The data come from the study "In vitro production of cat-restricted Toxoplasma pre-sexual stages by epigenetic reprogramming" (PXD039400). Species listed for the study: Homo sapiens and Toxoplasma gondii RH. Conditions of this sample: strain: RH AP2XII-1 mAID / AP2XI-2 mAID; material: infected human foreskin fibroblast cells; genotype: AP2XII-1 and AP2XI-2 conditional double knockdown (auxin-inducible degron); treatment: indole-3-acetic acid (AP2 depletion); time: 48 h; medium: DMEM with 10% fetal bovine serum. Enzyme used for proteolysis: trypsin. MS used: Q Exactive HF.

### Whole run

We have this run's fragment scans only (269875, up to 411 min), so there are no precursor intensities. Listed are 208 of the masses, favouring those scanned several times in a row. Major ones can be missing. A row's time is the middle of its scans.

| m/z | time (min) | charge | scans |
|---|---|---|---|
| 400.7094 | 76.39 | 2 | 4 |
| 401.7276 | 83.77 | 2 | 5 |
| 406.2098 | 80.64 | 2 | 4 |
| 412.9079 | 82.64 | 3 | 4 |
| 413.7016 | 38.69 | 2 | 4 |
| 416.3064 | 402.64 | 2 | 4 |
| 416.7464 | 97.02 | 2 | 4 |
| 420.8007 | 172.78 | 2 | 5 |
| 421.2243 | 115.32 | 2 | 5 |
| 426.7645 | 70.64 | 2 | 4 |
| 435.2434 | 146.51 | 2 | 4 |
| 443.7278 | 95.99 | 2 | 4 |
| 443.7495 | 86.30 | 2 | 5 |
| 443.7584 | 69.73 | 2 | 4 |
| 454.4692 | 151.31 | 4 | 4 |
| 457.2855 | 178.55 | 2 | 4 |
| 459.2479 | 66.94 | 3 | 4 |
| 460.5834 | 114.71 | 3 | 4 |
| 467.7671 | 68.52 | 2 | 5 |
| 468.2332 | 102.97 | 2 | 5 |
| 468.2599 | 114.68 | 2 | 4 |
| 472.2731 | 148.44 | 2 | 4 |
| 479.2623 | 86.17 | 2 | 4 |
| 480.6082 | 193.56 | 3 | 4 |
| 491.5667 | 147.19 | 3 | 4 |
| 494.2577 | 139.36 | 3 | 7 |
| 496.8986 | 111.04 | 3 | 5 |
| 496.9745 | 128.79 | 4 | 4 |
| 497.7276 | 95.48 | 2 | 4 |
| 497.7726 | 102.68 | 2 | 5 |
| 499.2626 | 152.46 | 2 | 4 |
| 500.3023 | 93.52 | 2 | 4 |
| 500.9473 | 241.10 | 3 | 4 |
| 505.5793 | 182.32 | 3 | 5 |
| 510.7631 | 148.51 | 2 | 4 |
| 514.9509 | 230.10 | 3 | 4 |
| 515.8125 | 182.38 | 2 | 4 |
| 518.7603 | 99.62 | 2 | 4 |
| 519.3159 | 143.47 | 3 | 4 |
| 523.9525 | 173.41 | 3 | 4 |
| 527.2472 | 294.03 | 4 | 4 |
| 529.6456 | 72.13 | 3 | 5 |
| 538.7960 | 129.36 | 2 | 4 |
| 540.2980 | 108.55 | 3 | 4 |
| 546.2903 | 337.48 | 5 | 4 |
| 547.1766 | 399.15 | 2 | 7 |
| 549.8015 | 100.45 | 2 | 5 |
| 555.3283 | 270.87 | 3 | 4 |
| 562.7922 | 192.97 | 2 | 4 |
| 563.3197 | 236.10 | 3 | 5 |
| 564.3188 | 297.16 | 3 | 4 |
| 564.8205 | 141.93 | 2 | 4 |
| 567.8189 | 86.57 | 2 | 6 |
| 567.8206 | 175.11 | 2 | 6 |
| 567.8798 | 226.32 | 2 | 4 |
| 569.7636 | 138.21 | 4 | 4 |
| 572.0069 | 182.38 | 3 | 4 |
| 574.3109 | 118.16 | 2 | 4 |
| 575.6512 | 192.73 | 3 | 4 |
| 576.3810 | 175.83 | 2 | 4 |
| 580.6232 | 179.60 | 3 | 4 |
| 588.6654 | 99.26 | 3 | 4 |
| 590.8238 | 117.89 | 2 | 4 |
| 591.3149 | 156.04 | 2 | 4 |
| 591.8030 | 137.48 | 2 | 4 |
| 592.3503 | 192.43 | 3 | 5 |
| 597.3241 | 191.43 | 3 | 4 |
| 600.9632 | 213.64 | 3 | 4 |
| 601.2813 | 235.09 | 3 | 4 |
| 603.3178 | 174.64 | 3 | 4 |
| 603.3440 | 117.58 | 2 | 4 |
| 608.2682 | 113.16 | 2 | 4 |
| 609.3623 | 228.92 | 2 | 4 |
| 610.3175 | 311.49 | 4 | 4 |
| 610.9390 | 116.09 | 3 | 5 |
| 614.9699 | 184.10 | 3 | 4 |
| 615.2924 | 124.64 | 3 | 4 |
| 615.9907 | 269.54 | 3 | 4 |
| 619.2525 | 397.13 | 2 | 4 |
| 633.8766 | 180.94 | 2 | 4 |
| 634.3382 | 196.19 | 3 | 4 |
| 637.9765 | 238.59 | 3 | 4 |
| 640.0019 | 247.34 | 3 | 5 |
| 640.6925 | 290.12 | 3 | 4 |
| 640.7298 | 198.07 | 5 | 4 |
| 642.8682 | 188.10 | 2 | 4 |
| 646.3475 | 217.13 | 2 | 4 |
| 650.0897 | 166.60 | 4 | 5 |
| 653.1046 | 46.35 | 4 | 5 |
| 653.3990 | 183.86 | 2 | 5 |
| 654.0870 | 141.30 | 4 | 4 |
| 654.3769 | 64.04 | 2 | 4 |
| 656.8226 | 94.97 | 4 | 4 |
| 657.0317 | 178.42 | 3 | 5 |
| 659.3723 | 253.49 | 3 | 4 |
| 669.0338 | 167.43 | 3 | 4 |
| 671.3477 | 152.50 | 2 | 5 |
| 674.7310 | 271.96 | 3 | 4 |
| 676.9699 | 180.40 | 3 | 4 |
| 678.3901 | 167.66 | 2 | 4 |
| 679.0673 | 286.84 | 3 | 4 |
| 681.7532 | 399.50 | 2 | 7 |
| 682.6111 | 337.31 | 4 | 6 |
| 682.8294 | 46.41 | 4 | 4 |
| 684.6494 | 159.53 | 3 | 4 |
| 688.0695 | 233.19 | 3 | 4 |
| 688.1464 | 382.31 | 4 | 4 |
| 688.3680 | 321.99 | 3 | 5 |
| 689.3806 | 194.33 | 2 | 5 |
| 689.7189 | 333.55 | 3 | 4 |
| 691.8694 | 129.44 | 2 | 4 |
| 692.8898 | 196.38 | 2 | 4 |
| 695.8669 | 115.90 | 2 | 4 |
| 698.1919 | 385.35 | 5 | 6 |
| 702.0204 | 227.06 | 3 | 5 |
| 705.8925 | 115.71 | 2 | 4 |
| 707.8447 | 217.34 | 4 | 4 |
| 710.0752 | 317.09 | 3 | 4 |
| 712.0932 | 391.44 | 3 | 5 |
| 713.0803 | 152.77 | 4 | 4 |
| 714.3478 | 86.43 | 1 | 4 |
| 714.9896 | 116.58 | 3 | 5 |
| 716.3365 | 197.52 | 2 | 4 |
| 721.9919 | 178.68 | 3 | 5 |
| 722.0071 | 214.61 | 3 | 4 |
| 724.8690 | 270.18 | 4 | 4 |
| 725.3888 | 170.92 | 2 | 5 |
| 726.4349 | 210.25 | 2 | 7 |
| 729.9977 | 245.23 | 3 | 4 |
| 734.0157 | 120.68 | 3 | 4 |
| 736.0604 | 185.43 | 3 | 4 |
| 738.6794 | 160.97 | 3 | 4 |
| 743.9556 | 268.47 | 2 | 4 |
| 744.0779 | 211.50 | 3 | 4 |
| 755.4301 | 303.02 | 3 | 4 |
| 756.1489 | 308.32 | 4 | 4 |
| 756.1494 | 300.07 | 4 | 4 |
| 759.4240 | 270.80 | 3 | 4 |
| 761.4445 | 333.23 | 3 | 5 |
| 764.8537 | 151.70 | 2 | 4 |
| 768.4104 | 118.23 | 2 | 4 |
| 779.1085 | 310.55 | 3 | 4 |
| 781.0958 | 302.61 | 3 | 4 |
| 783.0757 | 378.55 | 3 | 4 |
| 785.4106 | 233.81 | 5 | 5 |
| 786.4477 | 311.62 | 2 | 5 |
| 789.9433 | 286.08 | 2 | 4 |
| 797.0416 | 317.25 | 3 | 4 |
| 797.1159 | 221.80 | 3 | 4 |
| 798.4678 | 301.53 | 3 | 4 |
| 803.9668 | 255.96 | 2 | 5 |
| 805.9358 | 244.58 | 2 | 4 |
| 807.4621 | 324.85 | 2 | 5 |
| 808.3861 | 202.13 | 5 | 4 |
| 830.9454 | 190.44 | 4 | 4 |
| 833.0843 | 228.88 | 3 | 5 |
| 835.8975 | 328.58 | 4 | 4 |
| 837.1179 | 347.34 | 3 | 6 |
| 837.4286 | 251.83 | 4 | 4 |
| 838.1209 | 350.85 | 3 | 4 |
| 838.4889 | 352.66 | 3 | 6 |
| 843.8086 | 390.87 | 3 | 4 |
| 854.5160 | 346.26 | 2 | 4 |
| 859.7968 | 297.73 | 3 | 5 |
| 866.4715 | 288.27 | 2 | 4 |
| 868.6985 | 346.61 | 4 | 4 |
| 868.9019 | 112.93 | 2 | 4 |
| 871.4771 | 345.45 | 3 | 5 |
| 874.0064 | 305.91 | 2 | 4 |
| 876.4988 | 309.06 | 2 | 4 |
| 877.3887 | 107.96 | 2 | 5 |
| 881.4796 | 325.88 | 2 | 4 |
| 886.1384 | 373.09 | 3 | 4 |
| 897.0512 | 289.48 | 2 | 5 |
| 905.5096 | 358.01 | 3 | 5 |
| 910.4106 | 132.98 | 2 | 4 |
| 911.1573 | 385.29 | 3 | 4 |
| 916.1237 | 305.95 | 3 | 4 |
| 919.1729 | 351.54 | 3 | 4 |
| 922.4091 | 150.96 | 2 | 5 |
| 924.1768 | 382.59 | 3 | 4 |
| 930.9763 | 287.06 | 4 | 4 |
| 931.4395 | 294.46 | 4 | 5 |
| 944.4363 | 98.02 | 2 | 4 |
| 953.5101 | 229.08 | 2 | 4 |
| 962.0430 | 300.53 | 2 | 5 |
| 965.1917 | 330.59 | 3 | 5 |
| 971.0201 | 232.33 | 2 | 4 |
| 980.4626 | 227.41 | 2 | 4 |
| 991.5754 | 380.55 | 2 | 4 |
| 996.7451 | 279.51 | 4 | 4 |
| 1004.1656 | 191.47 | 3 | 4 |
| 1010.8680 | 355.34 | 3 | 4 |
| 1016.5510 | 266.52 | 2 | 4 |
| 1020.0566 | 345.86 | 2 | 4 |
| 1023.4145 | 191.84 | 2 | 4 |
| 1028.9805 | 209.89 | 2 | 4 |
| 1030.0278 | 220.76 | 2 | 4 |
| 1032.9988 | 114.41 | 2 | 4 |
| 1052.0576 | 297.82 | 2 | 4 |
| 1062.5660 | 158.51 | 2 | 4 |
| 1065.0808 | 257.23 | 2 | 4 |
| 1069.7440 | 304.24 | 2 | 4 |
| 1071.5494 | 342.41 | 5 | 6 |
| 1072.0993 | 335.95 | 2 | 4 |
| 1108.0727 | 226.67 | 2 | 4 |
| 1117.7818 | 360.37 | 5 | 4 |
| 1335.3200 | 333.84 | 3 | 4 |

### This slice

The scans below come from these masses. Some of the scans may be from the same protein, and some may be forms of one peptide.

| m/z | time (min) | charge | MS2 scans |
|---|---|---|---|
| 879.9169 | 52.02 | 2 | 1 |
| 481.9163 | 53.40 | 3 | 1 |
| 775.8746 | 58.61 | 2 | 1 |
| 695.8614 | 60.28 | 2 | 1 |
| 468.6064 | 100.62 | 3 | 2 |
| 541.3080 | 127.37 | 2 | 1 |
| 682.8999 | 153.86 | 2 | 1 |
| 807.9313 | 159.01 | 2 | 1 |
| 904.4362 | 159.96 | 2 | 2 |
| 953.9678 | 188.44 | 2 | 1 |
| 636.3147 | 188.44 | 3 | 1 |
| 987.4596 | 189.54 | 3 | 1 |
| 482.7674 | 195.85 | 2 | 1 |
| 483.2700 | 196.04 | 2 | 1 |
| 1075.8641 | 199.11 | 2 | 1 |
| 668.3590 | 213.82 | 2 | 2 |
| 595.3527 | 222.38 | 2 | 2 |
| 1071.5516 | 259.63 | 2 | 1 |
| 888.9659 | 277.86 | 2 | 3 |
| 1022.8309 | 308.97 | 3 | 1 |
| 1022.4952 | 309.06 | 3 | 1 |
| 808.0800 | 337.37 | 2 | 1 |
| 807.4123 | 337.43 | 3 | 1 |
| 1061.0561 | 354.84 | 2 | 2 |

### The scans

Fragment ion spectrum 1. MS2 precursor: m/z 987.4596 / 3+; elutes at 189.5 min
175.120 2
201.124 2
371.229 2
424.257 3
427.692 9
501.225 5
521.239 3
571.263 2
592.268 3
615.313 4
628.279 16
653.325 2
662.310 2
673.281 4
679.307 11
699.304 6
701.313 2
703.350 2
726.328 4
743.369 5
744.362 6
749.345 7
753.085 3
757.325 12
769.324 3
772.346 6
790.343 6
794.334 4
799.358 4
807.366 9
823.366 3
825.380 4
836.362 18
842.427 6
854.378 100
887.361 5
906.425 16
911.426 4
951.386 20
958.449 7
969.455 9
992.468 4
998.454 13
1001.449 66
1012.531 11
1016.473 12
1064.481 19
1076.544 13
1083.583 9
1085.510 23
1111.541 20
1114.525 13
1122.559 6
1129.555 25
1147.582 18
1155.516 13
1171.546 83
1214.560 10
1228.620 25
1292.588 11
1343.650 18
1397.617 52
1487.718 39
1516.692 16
Sequence: EVYEAVTHSLVDGDC[Carbamidomethyl]IGIFPEGGSHDR with an M+1 precursor
Posterior probability: 0.99
From: Glycerol-3-phosphate acyltransferase, putative (BN1205_077480, B6KAW1, Toxoplasma gondii)
Fragment annotation:
175.120 → y1
201.124 → a2
427.692 → y8++
501.225 → y9++
571.263 → y5
592.268 → b5
628.279 → y6
749.345 → b14-H2O++
757.325 → y7
836.362 → y8-H2O
854.378 → y8
911.426 → b8-H2O
998.454 → b9-H2O
1001.449 → y9
1016.473 → b9
1111.541 → b10-H2O
1114.525 → y10
1129.555 → b10
1171.546 → y11
1214.560 → b23-H2O++
1228.620 → b11
1343.650 → b12

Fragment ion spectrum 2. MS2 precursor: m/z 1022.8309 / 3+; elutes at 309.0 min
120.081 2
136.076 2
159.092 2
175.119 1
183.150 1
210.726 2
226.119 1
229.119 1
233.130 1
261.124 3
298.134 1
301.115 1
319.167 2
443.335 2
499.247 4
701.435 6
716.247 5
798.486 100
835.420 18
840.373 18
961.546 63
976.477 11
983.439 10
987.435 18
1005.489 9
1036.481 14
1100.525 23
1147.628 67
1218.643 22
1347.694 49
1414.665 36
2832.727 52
Sequence: VVGQDPDEFIMDADSVEAWYPTAALVAR with an M+1 precursor
Posterior probability: 0.90
From: Sec16 Sec23-binding domain protein (BN1205_013130, B6KQW9, Toxoplasma gondii)
Fragment annotation:
120.081 → immonium F
136.076 → immonium Y
159.092 → immonium W
175.119 → y1
229.119 → int VE
233.130 → int YP-CO
261.124 → int YP
301.115 → int GQD
499.247 → b5
701.435 → y7
798.486 → y8
840.373 → b8
961.546 → y9
987.435 → b9
1100.525 → b10
1147.628 → y10
1218.643 → y11
1347.694 → y12

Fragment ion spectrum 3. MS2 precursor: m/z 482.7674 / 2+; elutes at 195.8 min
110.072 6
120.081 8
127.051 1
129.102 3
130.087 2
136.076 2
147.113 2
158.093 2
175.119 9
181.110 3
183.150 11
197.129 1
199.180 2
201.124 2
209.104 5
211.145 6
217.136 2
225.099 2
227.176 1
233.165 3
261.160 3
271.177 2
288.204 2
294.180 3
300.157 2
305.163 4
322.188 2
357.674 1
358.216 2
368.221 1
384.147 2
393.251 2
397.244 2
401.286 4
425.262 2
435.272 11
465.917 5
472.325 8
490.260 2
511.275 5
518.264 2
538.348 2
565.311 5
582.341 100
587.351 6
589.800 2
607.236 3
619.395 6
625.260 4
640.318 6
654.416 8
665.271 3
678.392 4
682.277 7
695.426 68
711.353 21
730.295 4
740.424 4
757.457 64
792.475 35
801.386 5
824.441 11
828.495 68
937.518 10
Sequence: GDPLFLFR
Posterior probability: 0.99
From: Sec16 Sec23-binding domain protein (BN1205_013130, B6KQW9, Toxoplasma gondii)
Fragment annotation:
120.081 → immonium F
158.093 → y1-NH3
175.119 → y1
183.150 → int PL-CO
211.145 → int PL
233.165 → int LF-CO
261.160 → int LF
305.163 → y2-NH3
322.188 → y2
358.216 → int PLF
435.272 → y3
565.311 → y4-NH3
582.341 → y4
678.392 → y5-NH3
695.426 → y5
792.475 → y6

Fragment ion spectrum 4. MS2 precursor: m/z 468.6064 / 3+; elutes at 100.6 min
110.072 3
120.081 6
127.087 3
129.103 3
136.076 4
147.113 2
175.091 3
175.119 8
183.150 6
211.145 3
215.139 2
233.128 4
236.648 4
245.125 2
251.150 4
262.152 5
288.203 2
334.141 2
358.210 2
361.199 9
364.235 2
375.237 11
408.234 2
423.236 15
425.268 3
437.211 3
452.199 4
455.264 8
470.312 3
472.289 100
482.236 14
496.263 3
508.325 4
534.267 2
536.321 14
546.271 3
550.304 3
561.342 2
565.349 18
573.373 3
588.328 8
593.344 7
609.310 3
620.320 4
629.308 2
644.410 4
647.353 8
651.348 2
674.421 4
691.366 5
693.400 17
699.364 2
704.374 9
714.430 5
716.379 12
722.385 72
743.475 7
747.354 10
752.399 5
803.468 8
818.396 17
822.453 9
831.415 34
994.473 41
Sequence: ATIHIGEPIPISR
Posterior probability: 0.99
From: Glycerol-3-phosphate acyltransferase, putative (BN1205_077480, B6KAW1, Toxoplasma gondii)
Fragment annotation:
110.072 → immonium H
175.119 → y1
183.150 → int PI-CO
211.145 → int PI
215.139 → int TI
236.648 → y4++
245.125 → y2-NH3
251.150 → int IH
262.152 → y2
358.210 → y3-NH3
364.235 → int IHI
375.237 → y3
423.236 → b4
455.264 → y4-NH3
472.289 → y4
508.325 → a5
536.321 → b5
565.349 → a6
593.344 → b6
704.374 → b7-H2O
722.385 → b7

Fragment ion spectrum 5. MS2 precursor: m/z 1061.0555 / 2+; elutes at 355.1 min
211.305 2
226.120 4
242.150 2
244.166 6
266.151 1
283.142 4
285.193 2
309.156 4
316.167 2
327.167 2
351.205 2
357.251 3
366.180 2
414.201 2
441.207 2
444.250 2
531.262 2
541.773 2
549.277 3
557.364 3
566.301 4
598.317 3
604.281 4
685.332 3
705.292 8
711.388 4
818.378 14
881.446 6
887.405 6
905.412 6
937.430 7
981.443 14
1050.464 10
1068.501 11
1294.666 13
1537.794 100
Sequence: LGPQTSPAFMEELYSILPK
Posterior probability: 0.60
From: Glycerol-3-phosphate acyltransferase, putative (BN1205_077480, B6KAW1, Toxoplasma gondii), if the peptide is right
Fragment annotation:
226.120 → int PQ
244.166 → y2
283.142 → int GPQ
309.156 → int PQT-H2O
316.167 → int PAF
327.167 → int PQT
357.251 → y3
414.201 → int PQTS
557.364 → y5
566.301 → b6-H2O
705.292 → int PAFMEE
881.446 → b9-H2O
1537.794 → y13

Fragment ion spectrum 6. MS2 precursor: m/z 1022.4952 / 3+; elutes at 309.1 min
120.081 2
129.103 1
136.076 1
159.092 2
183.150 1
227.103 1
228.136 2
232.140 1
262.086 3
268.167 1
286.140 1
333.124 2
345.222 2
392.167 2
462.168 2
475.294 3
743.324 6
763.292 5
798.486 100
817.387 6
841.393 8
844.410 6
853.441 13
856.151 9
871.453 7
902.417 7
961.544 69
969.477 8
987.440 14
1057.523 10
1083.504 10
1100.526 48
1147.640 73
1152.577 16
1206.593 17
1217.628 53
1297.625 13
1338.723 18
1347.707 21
Sequence: VVGQDPDEFIMDADSVEAWYPTAALVAR
Posterior probability: 0.90
From: Sec16 Sec23-binding domain protein (BN1205_013130, B6KQW9, Toxoplasma gondii)
Fragment annotation:
120.081 → immonium F
136.076 → immonium Y
159.092 → immonium W
345.222 → y3
798.486 → y8
961.544 → y9
987.440 → b9
1083.504 → b10-NH3
1100.526 → b10
1147.640 → y10
1347.707 → y12

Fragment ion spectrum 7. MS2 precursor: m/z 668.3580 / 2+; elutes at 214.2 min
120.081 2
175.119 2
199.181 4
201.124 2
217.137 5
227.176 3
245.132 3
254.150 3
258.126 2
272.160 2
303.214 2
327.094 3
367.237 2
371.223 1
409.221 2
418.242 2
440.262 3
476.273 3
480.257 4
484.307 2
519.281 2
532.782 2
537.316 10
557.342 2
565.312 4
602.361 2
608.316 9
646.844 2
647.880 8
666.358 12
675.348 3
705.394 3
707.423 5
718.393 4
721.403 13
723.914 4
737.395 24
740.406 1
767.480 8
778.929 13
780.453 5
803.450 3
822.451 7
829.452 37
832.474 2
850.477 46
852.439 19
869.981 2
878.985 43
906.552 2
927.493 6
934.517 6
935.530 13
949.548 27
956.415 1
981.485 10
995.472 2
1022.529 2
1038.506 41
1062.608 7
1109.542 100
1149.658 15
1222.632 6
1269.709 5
Sequence: LLAGEMLQAFSR
Posterior probability: 0.99
From: Glycerol-3-phosphate acyltransferase, putative (BN1205_077480, B6KAW1, Toxoplasma gondii)
Fragment annotation:
120.081 → immonium F
175.119 → y1
199.181 → a2
227.176 → b2
409.221 → y3
480.257 → y4
608.316 → y5
721.403 → y6
852.439 → y7
927.493 → b9
981.485 → y8
1038.506 → y9
1109.542 → y10
1222.632 → y11
Probable second peptide in the scan: LASLVLATFGSVR, charge 2, m/z 667.40; its peaks: b3 272.160, y4 418.242, y5 565.312, y6 666.358, y7 737.395, y8 850.477, y9 949.548, y11 1149.658

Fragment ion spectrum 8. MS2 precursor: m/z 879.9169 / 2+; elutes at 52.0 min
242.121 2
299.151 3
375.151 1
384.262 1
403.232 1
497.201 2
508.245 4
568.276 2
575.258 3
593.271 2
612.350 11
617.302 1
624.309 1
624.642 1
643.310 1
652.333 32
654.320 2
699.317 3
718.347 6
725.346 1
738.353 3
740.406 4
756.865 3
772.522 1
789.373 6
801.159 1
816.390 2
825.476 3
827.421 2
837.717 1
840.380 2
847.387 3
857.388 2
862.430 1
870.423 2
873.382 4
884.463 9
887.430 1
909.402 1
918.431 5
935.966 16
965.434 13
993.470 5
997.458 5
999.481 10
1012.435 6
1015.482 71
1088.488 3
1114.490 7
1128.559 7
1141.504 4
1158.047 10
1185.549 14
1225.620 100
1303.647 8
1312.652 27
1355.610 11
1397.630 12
Sequence: TSADASPLPAETQNAER with an M+1 precursor
Posterior probability: 0.99
From: Sec16 Sec23-binding domain protein (BN1205_013130, B6KQW9, Toxoplasma gondii)
Fragment annotation:
375.151 → b4
508.245 → y9++
617.302 → y5
718.347 → y6
725.346 → b8-H2O
847.387 → y7
870.423 → precursor-H2O++
918.431 → y8
997.458 → y9-H2O
1015.482 → y9
1128.559 → y10
1225.620 → y11
1312.652 → y12

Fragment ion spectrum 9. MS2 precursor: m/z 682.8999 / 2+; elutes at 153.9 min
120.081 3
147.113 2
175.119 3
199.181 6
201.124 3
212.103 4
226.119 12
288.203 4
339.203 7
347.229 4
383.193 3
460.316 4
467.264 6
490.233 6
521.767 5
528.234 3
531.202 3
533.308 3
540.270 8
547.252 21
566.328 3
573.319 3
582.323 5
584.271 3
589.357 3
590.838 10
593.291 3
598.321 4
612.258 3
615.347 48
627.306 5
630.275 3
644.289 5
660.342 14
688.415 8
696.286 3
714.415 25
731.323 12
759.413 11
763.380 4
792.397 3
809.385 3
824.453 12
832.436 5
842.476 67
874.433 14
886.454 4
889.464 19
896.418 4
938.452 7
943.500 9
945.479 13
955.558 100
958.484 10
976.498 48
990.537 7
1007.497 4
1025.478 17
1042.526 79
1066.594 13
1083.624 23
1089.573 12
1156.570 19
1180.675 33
Sequence: ALPQIQVPTELR
Posterior probability: 0.99
From: Sec16 Sec23-binding domain protein (BN1205_013130, B6KQW9, Toxoplasma gondii)
Fragment annotation:
175.119 → y1
226.119 → int PQ
288.203 → y2
339.203 → int LPQ
467.264 → int PQIQ
533.308 → y9-H2O++
566.328 → int PQIQV
582.323 → y10-NH3++
590.838 → y10++
598.321 → y5-NH3
615.347 → y5
714.415 → y6
842.476 → y7
955.558 → y8
1066.594 → y9-NH3
1083.624 → y9
1180.675 → y10
Probable second peptide in the scan: LPNPADVLGPMDK, charge 2, m/z 683.86; its peaks: y1 147.113, y4 490.233, y5 547.252, y6 660.342, y7 759.413, y8 874.433, y10 1042.526, y11 1156.570

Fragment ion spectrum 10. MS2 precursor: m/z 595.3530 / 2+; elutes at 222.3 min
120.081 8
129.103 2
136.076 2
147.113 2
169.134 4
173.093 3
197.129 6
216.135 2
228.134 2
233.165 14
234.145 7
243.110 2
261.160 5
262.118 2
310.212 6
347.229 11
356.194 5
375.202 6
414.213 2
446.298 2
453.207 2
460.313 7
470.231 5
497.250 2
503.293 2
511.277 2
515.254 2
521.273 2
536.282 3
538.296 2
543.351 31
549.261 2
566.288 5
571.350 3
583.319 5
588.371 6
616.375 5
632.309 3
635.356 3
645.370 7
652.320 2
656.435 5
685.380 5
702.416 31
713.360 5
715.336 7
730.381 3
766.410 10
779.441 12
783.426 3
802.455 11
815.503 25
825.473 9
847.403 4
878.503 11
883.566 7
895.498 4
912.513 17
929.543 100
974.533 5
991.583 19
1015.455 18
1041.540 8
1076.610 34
Sequence: LFNLNQLLSK
Posterior probability: 0.99
From: Glycerol-3-phosphate acyltransferase, putative (BN1205_077480, B6KAW1, Toxoplasma gondii)
Fragment annotation:
120.081 → immonium F
129.103 → y1-H2O
147.113 → y1
216.135 → y2-H2O
228.134 → int NL
233.165 → a2
234.145 → y2
243.110 → int NQ
261.160 → b2
262.118 → int FN
347.229 → y3
356.194 → int LNQ
375.202 → b3
460.313 → y4
571.350 → y5-NH3
588.371 → y5
702.416 → y6
713.360 → b6-NH3
815.503 → y7
912.513 → y8-NH3
929.543 → y8
1076.610 → y9

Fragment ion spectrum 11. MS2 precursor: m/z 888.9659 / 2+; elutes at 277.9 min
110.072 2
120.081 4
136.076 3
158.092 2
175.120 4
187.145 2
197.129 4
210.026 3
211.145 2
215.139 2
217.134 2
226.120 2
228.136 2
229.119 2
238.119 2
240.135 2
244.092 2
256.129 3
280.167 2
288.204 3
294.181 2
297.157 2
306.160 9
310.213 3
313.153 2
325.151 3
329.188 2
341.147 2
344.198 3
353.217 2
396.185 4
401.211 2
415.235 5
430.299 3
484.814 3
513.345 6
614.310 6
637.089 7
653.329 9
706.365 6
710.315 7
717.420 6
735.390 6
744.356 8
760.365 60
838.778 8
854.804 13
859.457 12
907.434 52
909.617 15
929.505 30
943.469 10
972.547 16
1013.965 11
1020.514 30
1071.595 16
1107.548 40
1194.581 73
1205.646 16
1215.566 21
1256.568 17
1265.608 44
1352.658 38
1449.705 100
Sequence: LTLPSASSLFPLEDMR
Posterior probability: 0.99
From: Sec16 Sec23-binding domain protein (BN1205_013130, B6KQW9, Toxoplasma gondii)
Fragment annotation:
120.081 → immonium F
158.092 → y1-NH3
175.120 → y1
187.145 → a2
197.129 → b2-H2O
211.145 → int LP
215.139 → b2
238.119 → int PSA-H2O
256.129 → int PSA
306.160 → y2
310.213 → b3-H2O
760.365 → y6
907.434 → y7
1020.514 → y8
1107.548 → y9
1194.581 → y10
1265.608 → y11
1352.658 → y12
1449.705 → y13

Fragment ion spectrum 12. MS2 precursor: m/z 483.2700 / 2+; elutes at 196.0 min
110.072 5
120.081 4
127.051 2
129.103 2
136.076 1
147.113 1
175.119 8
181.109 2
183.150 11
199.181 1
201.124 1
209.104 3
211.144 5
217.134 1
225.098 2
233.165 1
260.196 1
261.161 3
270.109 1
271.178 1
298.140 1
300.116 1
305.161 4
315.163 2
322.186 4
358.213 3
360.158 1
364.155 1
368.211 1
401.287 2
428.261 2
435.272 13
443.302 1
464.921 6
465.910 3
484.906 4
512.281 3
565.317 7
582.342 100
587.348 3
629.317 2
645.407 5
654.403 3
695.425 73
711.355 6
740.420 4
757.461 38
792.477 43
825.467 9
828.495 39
Sequence: GDPLFLFR with an M+1 precursor
Posterior probability: 0.99
From: Sec16 Sec23-binding domain protein (BN1205_013130, B6KQW9, Toxoplasma gondii)
Fragment annotation:
120.081 → immonium F
175.119 → y1
183.150 → int PL-CO
211.144 → int PL
233.165 → int LF-CO
261.161 → int LF
270.109 → b3
305.161 → y2-NH3
322.186 → y2
358.213 → int PLF
435.272 → y3
565.317 → y4-NH3
582.342 → y4
695.425 → y5
792.477 → y6

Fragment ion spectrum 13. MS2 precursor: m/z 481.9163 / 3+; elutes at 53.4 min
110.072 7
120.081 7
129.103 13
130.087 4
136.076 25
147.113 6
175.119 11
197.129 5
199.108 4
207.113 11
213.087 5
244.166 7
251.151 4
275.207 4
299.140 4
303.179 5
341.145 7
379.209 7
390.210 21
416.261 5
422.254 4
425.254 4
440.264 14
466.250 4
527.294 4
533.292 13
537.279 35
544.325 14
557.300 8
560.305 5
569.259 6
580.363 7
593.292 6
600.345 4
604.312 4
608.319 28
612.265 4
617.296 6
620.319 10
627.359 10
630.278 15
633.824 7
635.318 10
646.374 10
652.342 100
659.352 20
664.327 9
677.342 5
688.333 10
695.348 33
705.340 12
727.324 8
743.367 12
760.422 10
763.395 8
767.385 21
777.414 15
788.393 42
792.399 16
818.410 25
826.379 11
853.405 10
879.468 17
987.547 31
Sequence: RPVSPDPSAFGASR
Posterior probability: 0.99
From: Glycerol-3-phosphate acyltransferase, putative (BN1205_077480, B6KAW1, Toxoplasma gondii)
Fragment annotation:
120.081 → immonium F
175.119 → y1
390.210 → y4
422.254 → b4-H2O
440.264 → b4
537.279 → y5
593.292 → int PVSPDP
608.319 → y6
635.318 → b13++
652.342 → b6
677.342 → y7-H2O
695.348 → y7
792.399 → y8
818.410 → b8-H2O

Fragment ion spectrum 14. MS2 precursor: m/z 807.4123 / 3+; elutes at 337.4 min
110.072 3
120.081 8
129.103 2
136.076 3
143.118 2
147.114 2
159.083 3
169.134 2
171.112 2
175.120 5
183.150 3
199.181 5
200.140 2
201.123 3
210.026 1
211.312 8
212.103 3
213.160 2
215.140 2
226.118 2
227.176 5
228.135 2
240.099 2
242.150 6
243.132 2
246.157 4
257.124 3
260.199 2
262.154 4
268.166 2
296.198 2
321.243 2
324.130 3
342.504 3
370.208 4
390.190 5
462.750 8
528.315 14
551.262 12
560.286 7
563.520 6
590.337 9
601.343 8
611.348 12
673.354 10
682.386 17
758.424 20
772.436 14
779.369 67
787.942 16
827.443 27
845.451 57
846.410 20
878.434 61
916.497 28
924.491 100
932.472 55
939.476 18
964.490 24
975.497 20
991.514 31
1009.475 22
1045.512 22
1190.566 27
Sequence: unassigned

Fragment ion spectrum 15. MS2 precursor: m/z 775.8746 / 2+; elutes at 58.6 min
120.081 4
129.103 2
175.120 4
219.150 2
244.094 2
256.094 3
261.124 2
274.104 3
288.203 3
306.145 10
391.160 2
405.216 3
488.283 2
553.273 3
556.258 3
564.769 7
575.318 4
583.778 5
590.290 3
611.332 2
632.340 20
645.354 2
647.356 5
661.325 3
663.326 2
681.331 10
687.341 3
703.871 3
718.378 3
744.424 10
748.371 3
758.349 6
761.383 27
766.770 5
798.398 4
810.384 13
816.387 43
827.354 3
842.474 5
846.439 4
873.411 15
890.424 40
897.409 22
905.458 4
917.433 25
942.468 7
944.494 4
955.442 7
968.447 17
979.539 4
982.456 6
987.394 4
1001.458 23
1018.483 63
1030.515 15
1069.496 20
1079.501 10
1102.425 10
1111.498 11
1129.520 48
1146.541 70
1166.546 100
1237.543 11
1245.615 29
Sequence: SAFVQQEEGSALER
Posterior probability: 0.99
From: Sec16 Sec23-binding domain protein (BN1205_013130, B6KQW9, Toxoplasma gondii)
Fragment annotation:
120.081 → immonium F
175.120 → y1
306.145 → b3
405.216 → b4
488.283 → y4
564.769 → y10-H2O++
575.318 → y5
632.340 → y6
661.325 → b6
761.383 → y7
890.424 → y8
1001.458 → y9-NH3
1018.483 → y9
1129.520 → y10-NH3
1146.541 → y10
1245.615 → y11
Probable second peptide in the scan: GESLPTASEGAGSFSR, charge 2, m/z 776.87; its peaks: b3 274.104, y5 553.273, y7 681.331, y9 897.409, y10 968.447, y11 1069.496, y12 1166.546

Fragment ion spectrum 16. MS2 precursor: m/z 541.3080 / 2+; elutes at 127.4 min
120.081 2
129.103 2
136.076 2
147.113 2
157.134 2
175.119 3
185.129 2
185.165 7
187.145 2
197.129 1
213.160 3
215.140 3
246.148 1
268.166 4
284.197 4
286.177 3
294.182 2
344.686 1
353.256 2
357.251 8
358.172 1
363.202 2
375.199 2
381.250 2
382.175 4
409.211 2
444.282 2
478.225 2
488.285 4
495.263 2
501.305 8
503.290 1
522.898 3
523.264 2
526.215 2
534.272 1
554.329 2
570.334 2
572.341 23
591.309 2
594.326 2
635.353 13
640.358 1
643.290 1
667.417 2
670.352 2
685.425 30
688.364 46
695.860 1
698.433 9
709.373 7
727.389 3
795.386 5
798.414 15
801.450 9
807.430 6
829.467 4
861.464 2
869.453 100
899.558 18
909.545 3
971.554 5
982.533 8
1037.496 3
Sequence: VIAYFLAER
Posterior probability: 0.99
From: Glycerol-3-phosphate acyltransferase, putative (BN1205_077480, B6KAW1, Toxoplasma gondii)
Fragment annotation:
120.081 → immonium F
136.076 → immonium Y
175.119 → y1
185.165 → a2
213.160 → b2
284.197 → b3
358.172 → y3-NH3
375.199 → y3
382.175 → int AYF
488.285 → y4
495.263 → int IAYF
594.326 → b5
635.353 → y5
798.414 → y6
869.453 → y7
982.533 → y8

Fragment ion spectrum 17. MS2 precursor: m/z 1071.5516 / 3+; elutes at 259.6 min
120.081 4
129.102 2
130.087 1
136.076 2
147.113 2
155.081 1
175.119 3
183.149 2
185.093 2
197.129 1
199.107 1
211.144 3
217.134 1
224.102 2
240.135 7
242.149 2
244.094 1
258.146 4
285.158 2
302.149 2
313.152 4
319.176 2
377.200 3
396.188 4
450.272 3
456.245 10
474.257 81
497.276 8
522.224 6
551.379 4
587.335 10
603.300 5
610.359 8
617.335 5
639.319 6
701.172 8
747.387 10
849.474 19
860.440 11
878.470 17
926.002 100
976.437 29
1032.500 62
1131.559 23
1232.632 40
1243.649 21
Sequence: AAPLPAASGLLTSPFGASGPSQTVGDLC[Carbamidomethyl]IPTEK with an M+2 precursor
Posterior probability: 0.85
Other contenders: AAPLPAASGLLTSPFGASGPSQ[Deamidated]TVGDLC[Carbamidomethyl]IPTEK with an M+1 precursor (confidence 0.05)
The 1 Da shift has two readings: isotope or deamidation.
From: Sec16 Sec23-binding domain protein (BN1205_013130, B6KQW9, Toxoplasma gondii)
Fragment annotation (top candidate):
120.081 → immonium F
129.102 → y1-H2O
130.087 → y1-NH3
147.113 → y1
155.081 → int GP
183.149 → int PL-CO
185.093 → int SP
199.107 → int PT
211.144 → int PL
240.135 → b3
258.146 → y2-H2O
302.149 → int PFG
313.152 → int PSQ
377.200 → y3
450.272 → b5
456.245 → y4-H2O
474.257 → y4
587.335 → y5
849.474 → b10
860.440 → y7
1032.500 → y9
1131.559 → y10
1232.632 → y11

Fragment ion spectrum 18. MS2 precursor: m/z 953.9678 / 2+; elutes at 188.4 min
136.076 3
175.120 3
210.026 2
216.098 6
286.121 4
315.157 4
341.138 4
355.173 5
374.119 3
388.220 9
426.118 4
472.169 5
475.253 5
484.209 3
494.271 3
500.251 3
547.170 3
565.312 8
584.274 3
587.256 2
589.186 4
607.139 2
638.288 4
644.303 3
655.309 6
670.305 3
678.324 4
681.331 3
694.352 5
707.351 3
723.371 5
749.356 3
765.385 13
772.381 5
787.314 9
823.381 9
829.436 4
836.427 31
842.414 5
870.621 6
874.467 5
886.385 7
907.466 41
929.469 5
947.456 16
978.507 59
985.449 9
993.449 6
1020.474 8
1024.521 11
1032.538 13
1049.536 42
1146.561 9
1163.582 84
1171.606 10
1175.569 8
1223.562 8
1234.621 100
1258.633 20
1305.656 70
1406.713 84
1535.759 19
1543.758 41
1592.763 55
Sequence: TNVGETAANAAAAAEAFATR
Posterior probability: 0.99
From: Glycerol-3-phosphate acyltransferase, putative (BN1205_077480, B6KAW1, Toxoplasma gondii)
Fragment annotation:
175.120 → y1
216.098 → b2
484.209 → b5-NH3
494.271 → y4
565.312 → y5
584.274 → b6-H2O
655.309 → b7-H2O
694.352 → y6
765.385 → y7
836.427 → y8
907.466 → y9
978.507 → y10
1049.536 → y11
1146.561 → y12-NH3
1163.582 → y12
1234.621 → y13
1305.656 → y14
1406.713 → y15
1535.759 → y16
1592.763 → y17

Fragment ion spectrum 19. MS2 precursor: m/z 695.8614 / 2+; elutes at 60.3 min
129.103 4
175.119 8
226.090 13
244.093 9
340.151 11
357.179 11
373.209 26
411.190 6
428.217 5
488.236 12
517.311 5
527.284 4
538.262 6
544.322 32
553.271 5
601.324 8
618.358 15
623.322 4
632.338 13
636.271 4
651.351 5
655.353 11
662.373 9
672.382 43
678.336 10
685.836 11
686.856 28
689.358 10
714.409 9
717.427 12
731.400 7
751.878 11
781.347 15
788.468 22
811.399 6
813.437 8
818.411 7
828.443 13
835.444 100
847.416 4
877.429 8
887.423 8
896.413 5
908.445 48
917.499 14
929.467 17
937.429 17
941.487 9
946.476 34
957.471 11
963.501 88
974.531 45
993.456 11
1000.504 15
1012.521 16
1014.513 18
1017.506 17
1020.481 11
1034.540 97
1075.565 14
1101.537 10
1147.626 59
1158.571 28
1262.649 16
Sequence: QDLAQYQGALQR
Posterior probability: 0.99
From: Glycerol-3-phosphate acyltransferase, putative (BN1205_077480, B6KAW1, Toxoplasma gondii)
Fragment annotation:
175.119 → y1
244.093 → b2
340.151 → b3-NH3
357.179 → b3
411.190 → b4-NH3
428.217 → b4
538.262 → b5-H2O
544.322 → y5
623.322 → y11-NH3++
655.353 → y6-NH3
672.382 → y6
686.856 → precursor-H2O++
818.411 → y7-NH3
835.444 → y7
946.476 → y8-NH3
963.501 → y8
1017.506 → y9-NH3
1034.540 → y9
1147.626 → y10
1262.649 → y11
Probable second peptide in the scan: ETGSGENLLDPEK, charge 2, m/z 694.83; its peaks: y3 373.209, y4 488.236, y5 601.324, y6 714.409, y7 828.443, y9 1014.513, y11 1158.571

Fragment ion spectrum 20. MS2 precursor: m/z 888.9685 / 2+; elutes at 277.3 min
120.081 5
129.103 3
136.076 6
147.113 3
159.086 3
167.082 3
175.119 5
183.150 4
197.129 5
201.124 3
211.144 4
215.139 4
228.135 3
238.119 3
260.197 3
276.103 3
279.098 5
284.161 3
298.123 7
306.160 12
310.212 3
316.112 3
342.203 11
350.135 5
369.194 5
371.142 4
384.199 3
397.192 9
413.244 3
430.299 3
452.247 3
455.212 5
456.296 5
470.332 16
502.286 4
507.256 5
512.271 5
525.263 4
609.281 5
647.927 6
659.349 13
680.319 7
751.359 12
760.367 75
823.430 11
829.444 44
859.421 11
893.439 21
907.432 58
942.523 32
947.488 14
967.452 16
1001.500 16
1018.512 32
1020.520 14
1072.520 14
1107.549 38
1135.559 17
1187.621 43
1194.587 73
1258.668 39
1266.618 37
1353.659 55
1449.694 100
Same precursor as scan 11. Recurring here: scan 11's y1, y2, y6, y7, y8, y9, y10 and y13.
Sequence: LTLPSASSLFPLEDMR
Posterior probability: 0.99
From: Sec16 Sec23-binding domain protein (BN1205_013130, B6KQW9, Toxoplasma gondii)
Fragment annotation:
120.081 → immonium F
175.119 → y1
183.150 → int LP-CO
197.129 → b2-H2O
201.124 → int SL
211.144 → int LP
215.139 → b2
306.160 → y2
310.212 → b3-H2O
455.212 → int PLED
760.367 → y6
907.432 → y7
1020.520 → y8
1107.549 → y9
1194.587 → y10
1449.694 → y13

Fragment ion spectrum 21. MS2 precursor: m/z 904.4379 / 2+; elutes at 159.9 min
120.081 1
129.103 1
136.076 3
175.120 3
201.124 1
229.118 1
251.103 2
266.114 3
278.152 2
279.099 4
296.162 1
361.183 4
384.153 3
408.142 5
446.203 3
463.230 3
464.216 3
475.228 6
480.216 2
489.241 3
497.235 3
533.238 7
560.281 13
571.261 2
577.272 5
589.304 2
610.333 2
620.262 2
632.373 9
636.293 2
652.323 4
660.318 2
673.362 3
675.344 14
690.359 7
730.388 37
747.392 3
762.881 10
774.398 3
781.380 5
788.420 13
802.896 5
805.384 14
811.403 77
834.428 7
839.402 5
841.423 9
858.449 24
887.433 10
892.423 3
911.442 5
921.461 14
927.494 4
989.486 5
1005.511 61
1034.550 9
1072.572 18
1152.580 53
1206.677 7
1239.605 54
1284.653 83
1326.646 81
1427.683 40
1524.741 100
Sequence: EGPPTSSFFQGLAQGER
Posterior probability: 0.99
From: Sec16 Sec23-binding domain protein (BN1205_013130, B6KQW9, Toxoplasma gondii)
Fragment annotation:
120.081 → immonium F
175.120 → y1
266.114 → b3-H2O
278.152 → int PPT-H2O
296.162 → int PPT
361.183 → y3
464.216 → b5-H2O
489.241 → y4
560.281 → y5
673.362 → y6
730.388 → y7
762.881 → y14++
802.896 → y15-NH3++
811.403 → y15++
841.423 → y8-NH3
858.449 → y8
1005.511 → y9
1152.580 → y10
1239.605 → y11
1326.646 → y12
1427.683 → y13
1524.741 → y14

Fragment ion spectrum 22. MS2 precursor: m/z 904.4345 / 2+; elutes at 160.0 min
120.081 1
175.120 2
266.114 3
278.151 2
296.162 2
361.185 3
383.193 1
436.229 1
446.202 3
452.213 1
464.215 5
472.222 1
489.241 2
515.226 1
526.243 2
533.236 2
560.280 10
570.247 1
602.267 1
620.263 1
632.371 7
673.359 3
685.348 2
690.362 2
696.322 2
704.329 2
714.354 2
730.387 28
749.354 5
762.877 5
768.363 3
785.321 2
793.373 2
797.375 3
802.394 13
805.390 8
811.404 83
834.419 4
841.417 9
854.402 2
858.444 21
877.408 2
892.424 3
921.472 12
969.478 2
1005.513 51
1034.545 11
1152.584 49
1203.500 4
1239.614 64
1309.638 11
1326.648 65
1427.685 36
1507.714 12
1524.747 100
The same precursor as scan 21 and at about the same time. Shared peaks include scan 21's y9, y10, y11, y12, y13, y14, y14++ and y15++.
Sequence: EGPPTSSFFQGLAQGER
Posterior probability: 0.99
From: Sec16 Sec23-binding domain protein (BN1205_013130, B6KQW9, Toxoplasma gondii)
Fragment annotation:
120.081 → immonium F
175.120 → y1
266.114 → b3-H2O
278.151 → int PPT-H2O
296.162 → int PPT
361.185 → y3
383.193 → int PPTS
464.215 → b5-H2O
489.241 → y4
560.280 → y5
673.359 → y6
714.354 → y13++
730.387 → y7
762.877 → y14++
802.394 → y15-H2O++
811.404 → y15++
841.417 → y8-NH3
858.444 → y8
1005.513 → y9
1152.584 → y10
1239.614 → y11
1326.648 → y12
1427.685 → y13
1507.714 → y14-NH3
1524.747 → y14

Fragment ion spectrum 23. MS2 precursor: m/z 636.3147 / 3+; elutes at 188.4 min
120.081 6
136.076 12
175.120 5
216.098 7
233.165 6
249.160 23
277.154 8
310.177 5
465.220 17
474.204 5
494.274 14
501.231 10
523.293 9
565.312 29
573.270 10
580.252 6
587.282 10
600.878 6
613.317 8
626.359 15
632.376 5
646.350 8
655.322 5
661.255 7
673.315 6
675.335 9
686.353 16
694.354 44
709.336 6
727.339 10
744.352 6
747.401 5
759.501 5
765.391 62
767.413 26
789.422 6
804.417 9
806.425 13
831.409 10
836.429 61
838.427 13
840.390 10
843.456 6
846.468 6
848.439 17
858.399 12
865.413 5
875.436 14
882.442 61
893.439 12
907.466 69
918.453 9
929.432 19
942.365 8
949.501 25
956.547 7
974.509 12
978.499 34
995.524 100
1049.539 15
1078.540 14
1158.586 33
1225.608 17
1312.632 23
The same neutral mass as scan 18, in a different charge state and at about the same time. Recurring here: scan 18's y4, y5, y6, y7, y8, y9, y10 and y11.
Sequence: TNVGETAANAAAAAEAFATR
Posterior probability: 0.99
From: Glycerol-3-phosphate acyltransferase, putative (BN1205_077480, B6KAW1, Toxoplasma gondii)
Fragment annotation:
120.081 → immonium F
175.120 → y1
216.098 → b2
494.274 → y4
501.231 → b5
565.312 → y5
673.315 → b7
694.354 → y6
744.352 → b8
765.391 → y7
836.429 → y8
840.390 → b9-H2O
858.399 → b9
907.466 → y9
929.432 → b10
978.499 → y10
1049.539 → y11
Probable second peptide in the scan: IYLDMLNVYK, charge 2, m/z 636.34; its peaks: b2 277.154, y2 310.177, y6 767.413, y7 882.442, y8 995.524, y9 1158.586

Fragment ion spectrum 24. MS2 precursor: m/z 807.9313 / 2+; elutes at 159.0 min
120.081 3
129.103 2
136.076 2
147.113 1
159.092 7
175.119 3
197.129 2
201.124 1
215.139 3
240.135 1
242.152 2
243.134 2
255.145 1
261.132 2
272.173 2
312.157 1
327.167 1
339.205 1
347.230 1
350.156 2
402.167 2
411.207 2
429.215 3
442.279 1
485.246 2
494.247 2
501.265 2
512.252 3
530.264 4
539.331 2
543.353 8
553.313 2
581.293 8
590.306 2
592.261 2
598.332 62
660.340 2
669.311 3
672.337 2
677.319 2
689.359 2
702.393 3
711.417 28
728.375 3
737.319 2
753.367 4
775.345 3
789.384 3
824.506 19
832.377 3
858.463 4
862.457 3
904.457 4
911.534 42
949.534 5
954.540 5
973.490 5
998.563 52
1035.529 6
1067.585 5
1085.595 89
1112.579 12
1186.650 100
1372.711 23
Sequence: ELWTSSSLLPASAPR
Posterior probability: 0.99
From: Sec16 Sec23-binding domain protein (BN1205_013130, B6KQW9, Toxoplasma gondii)
Fragment annotation:
159.092 → immonium W
175.119 → y1
201.124 → int SL
215.139 → a2
243.134 → b2
255.145 → y2-NH3
272.173 → y2
327.167 → int PASA
411.207 → b3-H2O
429.215 → b3
512.252 → b4-H2O
530.264 → b4
598.332 → y6
711.417 → y7
824.506 → y8
904.457 → b8
911.534 → y9
998.563 → y10
1067.585 → y11-H2O
1085.595 → y11
1186.650 → y12
1372.711 → y13

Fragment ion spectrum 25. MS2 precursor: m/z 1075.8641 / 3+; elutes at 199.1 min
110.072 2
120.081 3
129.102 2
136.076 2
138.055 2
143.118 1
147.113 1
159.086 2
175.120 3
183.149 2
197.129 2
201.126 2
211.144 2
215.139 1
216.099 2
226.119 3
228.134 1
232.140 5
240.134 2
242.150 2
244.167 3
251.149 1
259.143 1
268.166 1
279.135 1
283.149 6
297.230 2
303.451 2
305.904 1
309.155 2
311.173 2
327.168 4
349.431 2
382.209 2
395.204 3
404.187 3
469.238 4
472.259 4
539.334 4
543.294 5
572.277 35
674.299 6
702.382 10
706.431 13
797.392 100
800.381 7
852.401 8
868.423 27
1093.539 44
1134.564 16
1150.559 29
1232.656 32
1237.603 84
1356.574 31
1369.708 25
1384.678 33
Sequence: AAVPAASPFGPPPSGDSVSFFSGPQAPQPAGDGR with an M+2 precursor
Posterior probability: 0.90
From: Sec16 Sec23-binding domain protein (BN1205_013130, B6KQW9, Toxoplasma gondii)
Fragment annotation:
120.081 → immonium F
175.120 → y1
197.129 → int VP
226.119 → int PQ
232.140 → y2
240.134 → int PAA
242.150 → b3
268.166 → int AVP
327.168 → int PAAS
404.187 → y4
572.277 → y6
797.392 → y8
868.423 → y9
1093.539 → y11
1150.559 → y12
1237.603 → y13
1384.678 → y14

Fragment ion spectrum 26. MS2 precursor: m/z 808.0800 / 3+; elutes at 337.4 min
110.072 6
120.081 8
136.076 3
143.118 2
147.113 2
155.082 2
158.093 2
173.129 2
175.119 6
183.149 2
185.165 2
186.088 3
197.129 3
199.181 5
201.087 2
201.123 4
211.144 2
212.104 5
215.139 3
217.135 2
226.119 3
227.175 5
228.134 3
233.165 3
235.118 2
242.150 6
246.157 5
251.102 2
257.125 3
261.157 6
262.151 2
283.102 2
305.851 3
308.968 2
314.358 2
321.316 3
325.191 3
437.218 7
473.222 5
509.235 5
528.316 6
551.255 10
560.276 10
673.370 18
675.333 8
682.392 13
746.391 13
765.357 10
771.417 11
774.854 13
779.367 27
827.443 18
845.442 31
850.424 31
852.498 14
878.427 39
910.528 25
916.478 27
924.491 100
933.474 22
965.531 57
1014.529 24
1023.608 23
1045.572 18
Sequence: AESSPLFLEM[Oxidation]VAGFPGPLGAADAR with an M+3 precursor
Posterior probability: 0.55
From: Sec16 Sec23-binding domain protein (BN1205_013130, B6KQW9, Toxoplasma gondii), if the peptide is right
Fragment annotation:
120.081 → immonium F
158.093 → y1-NH3
175.119 → y1
201.087 → b2
228.134 → int VAG
242.150 → int LGA
246.157 → y2
560.276 → y6
673.370 → y7
779.367 → y16-NH3++
827.443 → y9
845.442 → b8
924.491 → y10
1014.529 → y20-NH3++

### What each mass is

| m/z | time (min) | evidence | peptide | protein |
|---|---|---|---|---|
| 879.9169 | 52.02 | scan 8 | TSADASPLPAETQNAER with an M+1 precursor | Sec16 Sec23-binding domain protein (B6KQW9) |
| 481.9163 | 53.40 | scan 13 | RPVSPDPSAFGASR | Glycerol-3-phosphate acyltransferase, putative (B6KAW1) |
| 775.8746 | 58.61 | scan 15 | SAFVQQEEGSALER | Sec16 Sec23-binding domain protein (B6KQW9) |
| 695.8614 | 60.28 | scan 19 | QDLAQYQGALQR | Glycerol-3-phosphate acyltransferase, putative (B6KAW1) |
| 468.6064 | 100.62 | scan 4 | ATIHIGEPIPISR | Glycerol-3-phosphate acyltransferase, putative (B6KAW1) |
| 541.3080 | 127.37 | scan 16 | VIAYFLAER | Glycerol-3-phosphate acyltransferase, putative (B6KAW1) |
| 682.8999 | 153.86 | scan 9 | ALPQIQVPTELR | Sec16 Sec23-binding domain protein (B6KQW9) |
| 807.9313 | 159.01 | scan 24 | ELWTSSSLLPASAPR | Sec16 Sec23-binding domain protein (B6KQW9) |
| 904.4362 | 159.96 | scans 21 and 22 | EGPPTSSFFQGLAQGER | Sec16 Sec23-binding domain protein (B6KQW9) |
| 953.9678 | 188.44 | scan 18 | TNVGETAANAAAAAEAFATR | Glycerol-3-phosphate acyltransferase, putative (B6KAW1) |
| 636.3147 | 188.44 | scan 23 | TNVGETAANAAAAAEAFATR | Glycerol-3-phosphate acyltransferase, putative (B6KAW1) |
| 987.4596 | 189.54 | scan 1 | EVYEAVTHSLVDGDC[Carbamidomethyl]IGIFPEGGSHDR with an M+1 precursor | Glycerol-3-phosphate acyltransferase, putative (B6KAW1) |
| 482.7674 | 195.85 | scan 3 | GDPLFLFR | Sec16 Sec23-binding domain protein (B6KQW9) |
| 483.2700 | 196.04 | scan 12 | GDPLFLFR with an M+1 precursor | Sec16 Sec23-binding domain protein (B6KQW9) |
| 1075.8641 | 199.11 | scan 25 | AAVPAASPFGPPPSGDSVSFFSGPQAPQPAGDGR with an M+2 precursor | Sec16 Sec23-binding domain protein (B6KQW9) |
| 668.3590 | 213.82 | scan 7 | LLAGEMLQAFSR | Glycerol-3-phosphate acyltransferase, putative (B6KAW1) |
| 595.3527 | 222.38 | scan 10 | LFNLNQLLSK | Glycerol-3-phosphate acyltransferase, putative (B6KAW1) |
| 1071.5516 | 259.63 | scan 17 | AAPLPAASGLLTSPFGASGPSQTVGDLC[Carbamidomethyl]IPTEK with an M+2 precursor | Sec16 Sec23-binding domain protein (B6KQW9) |
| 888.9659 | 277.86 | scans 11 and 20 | LTLPSASSLFPLEDMR | Sec16 Sec23-binding domain protein (B6KQW9) |
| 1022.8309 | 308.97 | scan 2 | VVGQDPDEFIMDADSVEAWYPTAALVAR with an M+1 precursor | Sec16 Sec23-binding domain protein (B6KQW9) |
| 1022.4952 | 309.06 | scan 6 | VVGQDPDEFIMDADSVEAWYPTAALVAR | Sec16 Sec23-binding domain protein (B6KQW9) |
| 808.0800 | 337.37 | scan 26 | AESSPLFLEM[Oxidation]VAGFPGPLGAADAR with an M+3 precursor (uncertain) | Sec16 Sec23-binding domain protein (B6KQW9), if the peptide is right |
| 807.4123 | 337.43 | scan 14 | no label | - |
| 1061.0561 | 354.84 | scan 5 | LGPQTSPAFMEELYSILPK (uncertain) | Glycerol-3-phosphate acyltransferase, putative (B6KAW1), if the peptide is right |

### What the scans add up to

- Scans 1, 4, 7, 10, 13, 16, 18, 19 and 23: 8 peptides of Glycerol-3-phosphate acyltransferase, putative (BN1205_077480, B6KAW1, Toxoplasma gondii). These scans cover residues 248-259, 423-442, 493-506, 594-620, 663-675, 735-744, 760-771 and 819-827 of its 1002 residues. Scan 5 may belong here too.
- Scans 2, 3, 6, 8, 9, 11, 12, 15, 17, 20, 21, 22, 24 and 25: 10 peptides of Sec16 Sec23-binding domain protein (BN1205_013130, B6KQW9, Toxoplasma gondii). These scans cover residues 458-474, 506-519, 661-668, 817-831, 1348-1363, 1483-1510, 1654-1665, 1717-1733, 1884-1916 and 2096-2129 of its 2142 residues. Scan 26 may belong here too.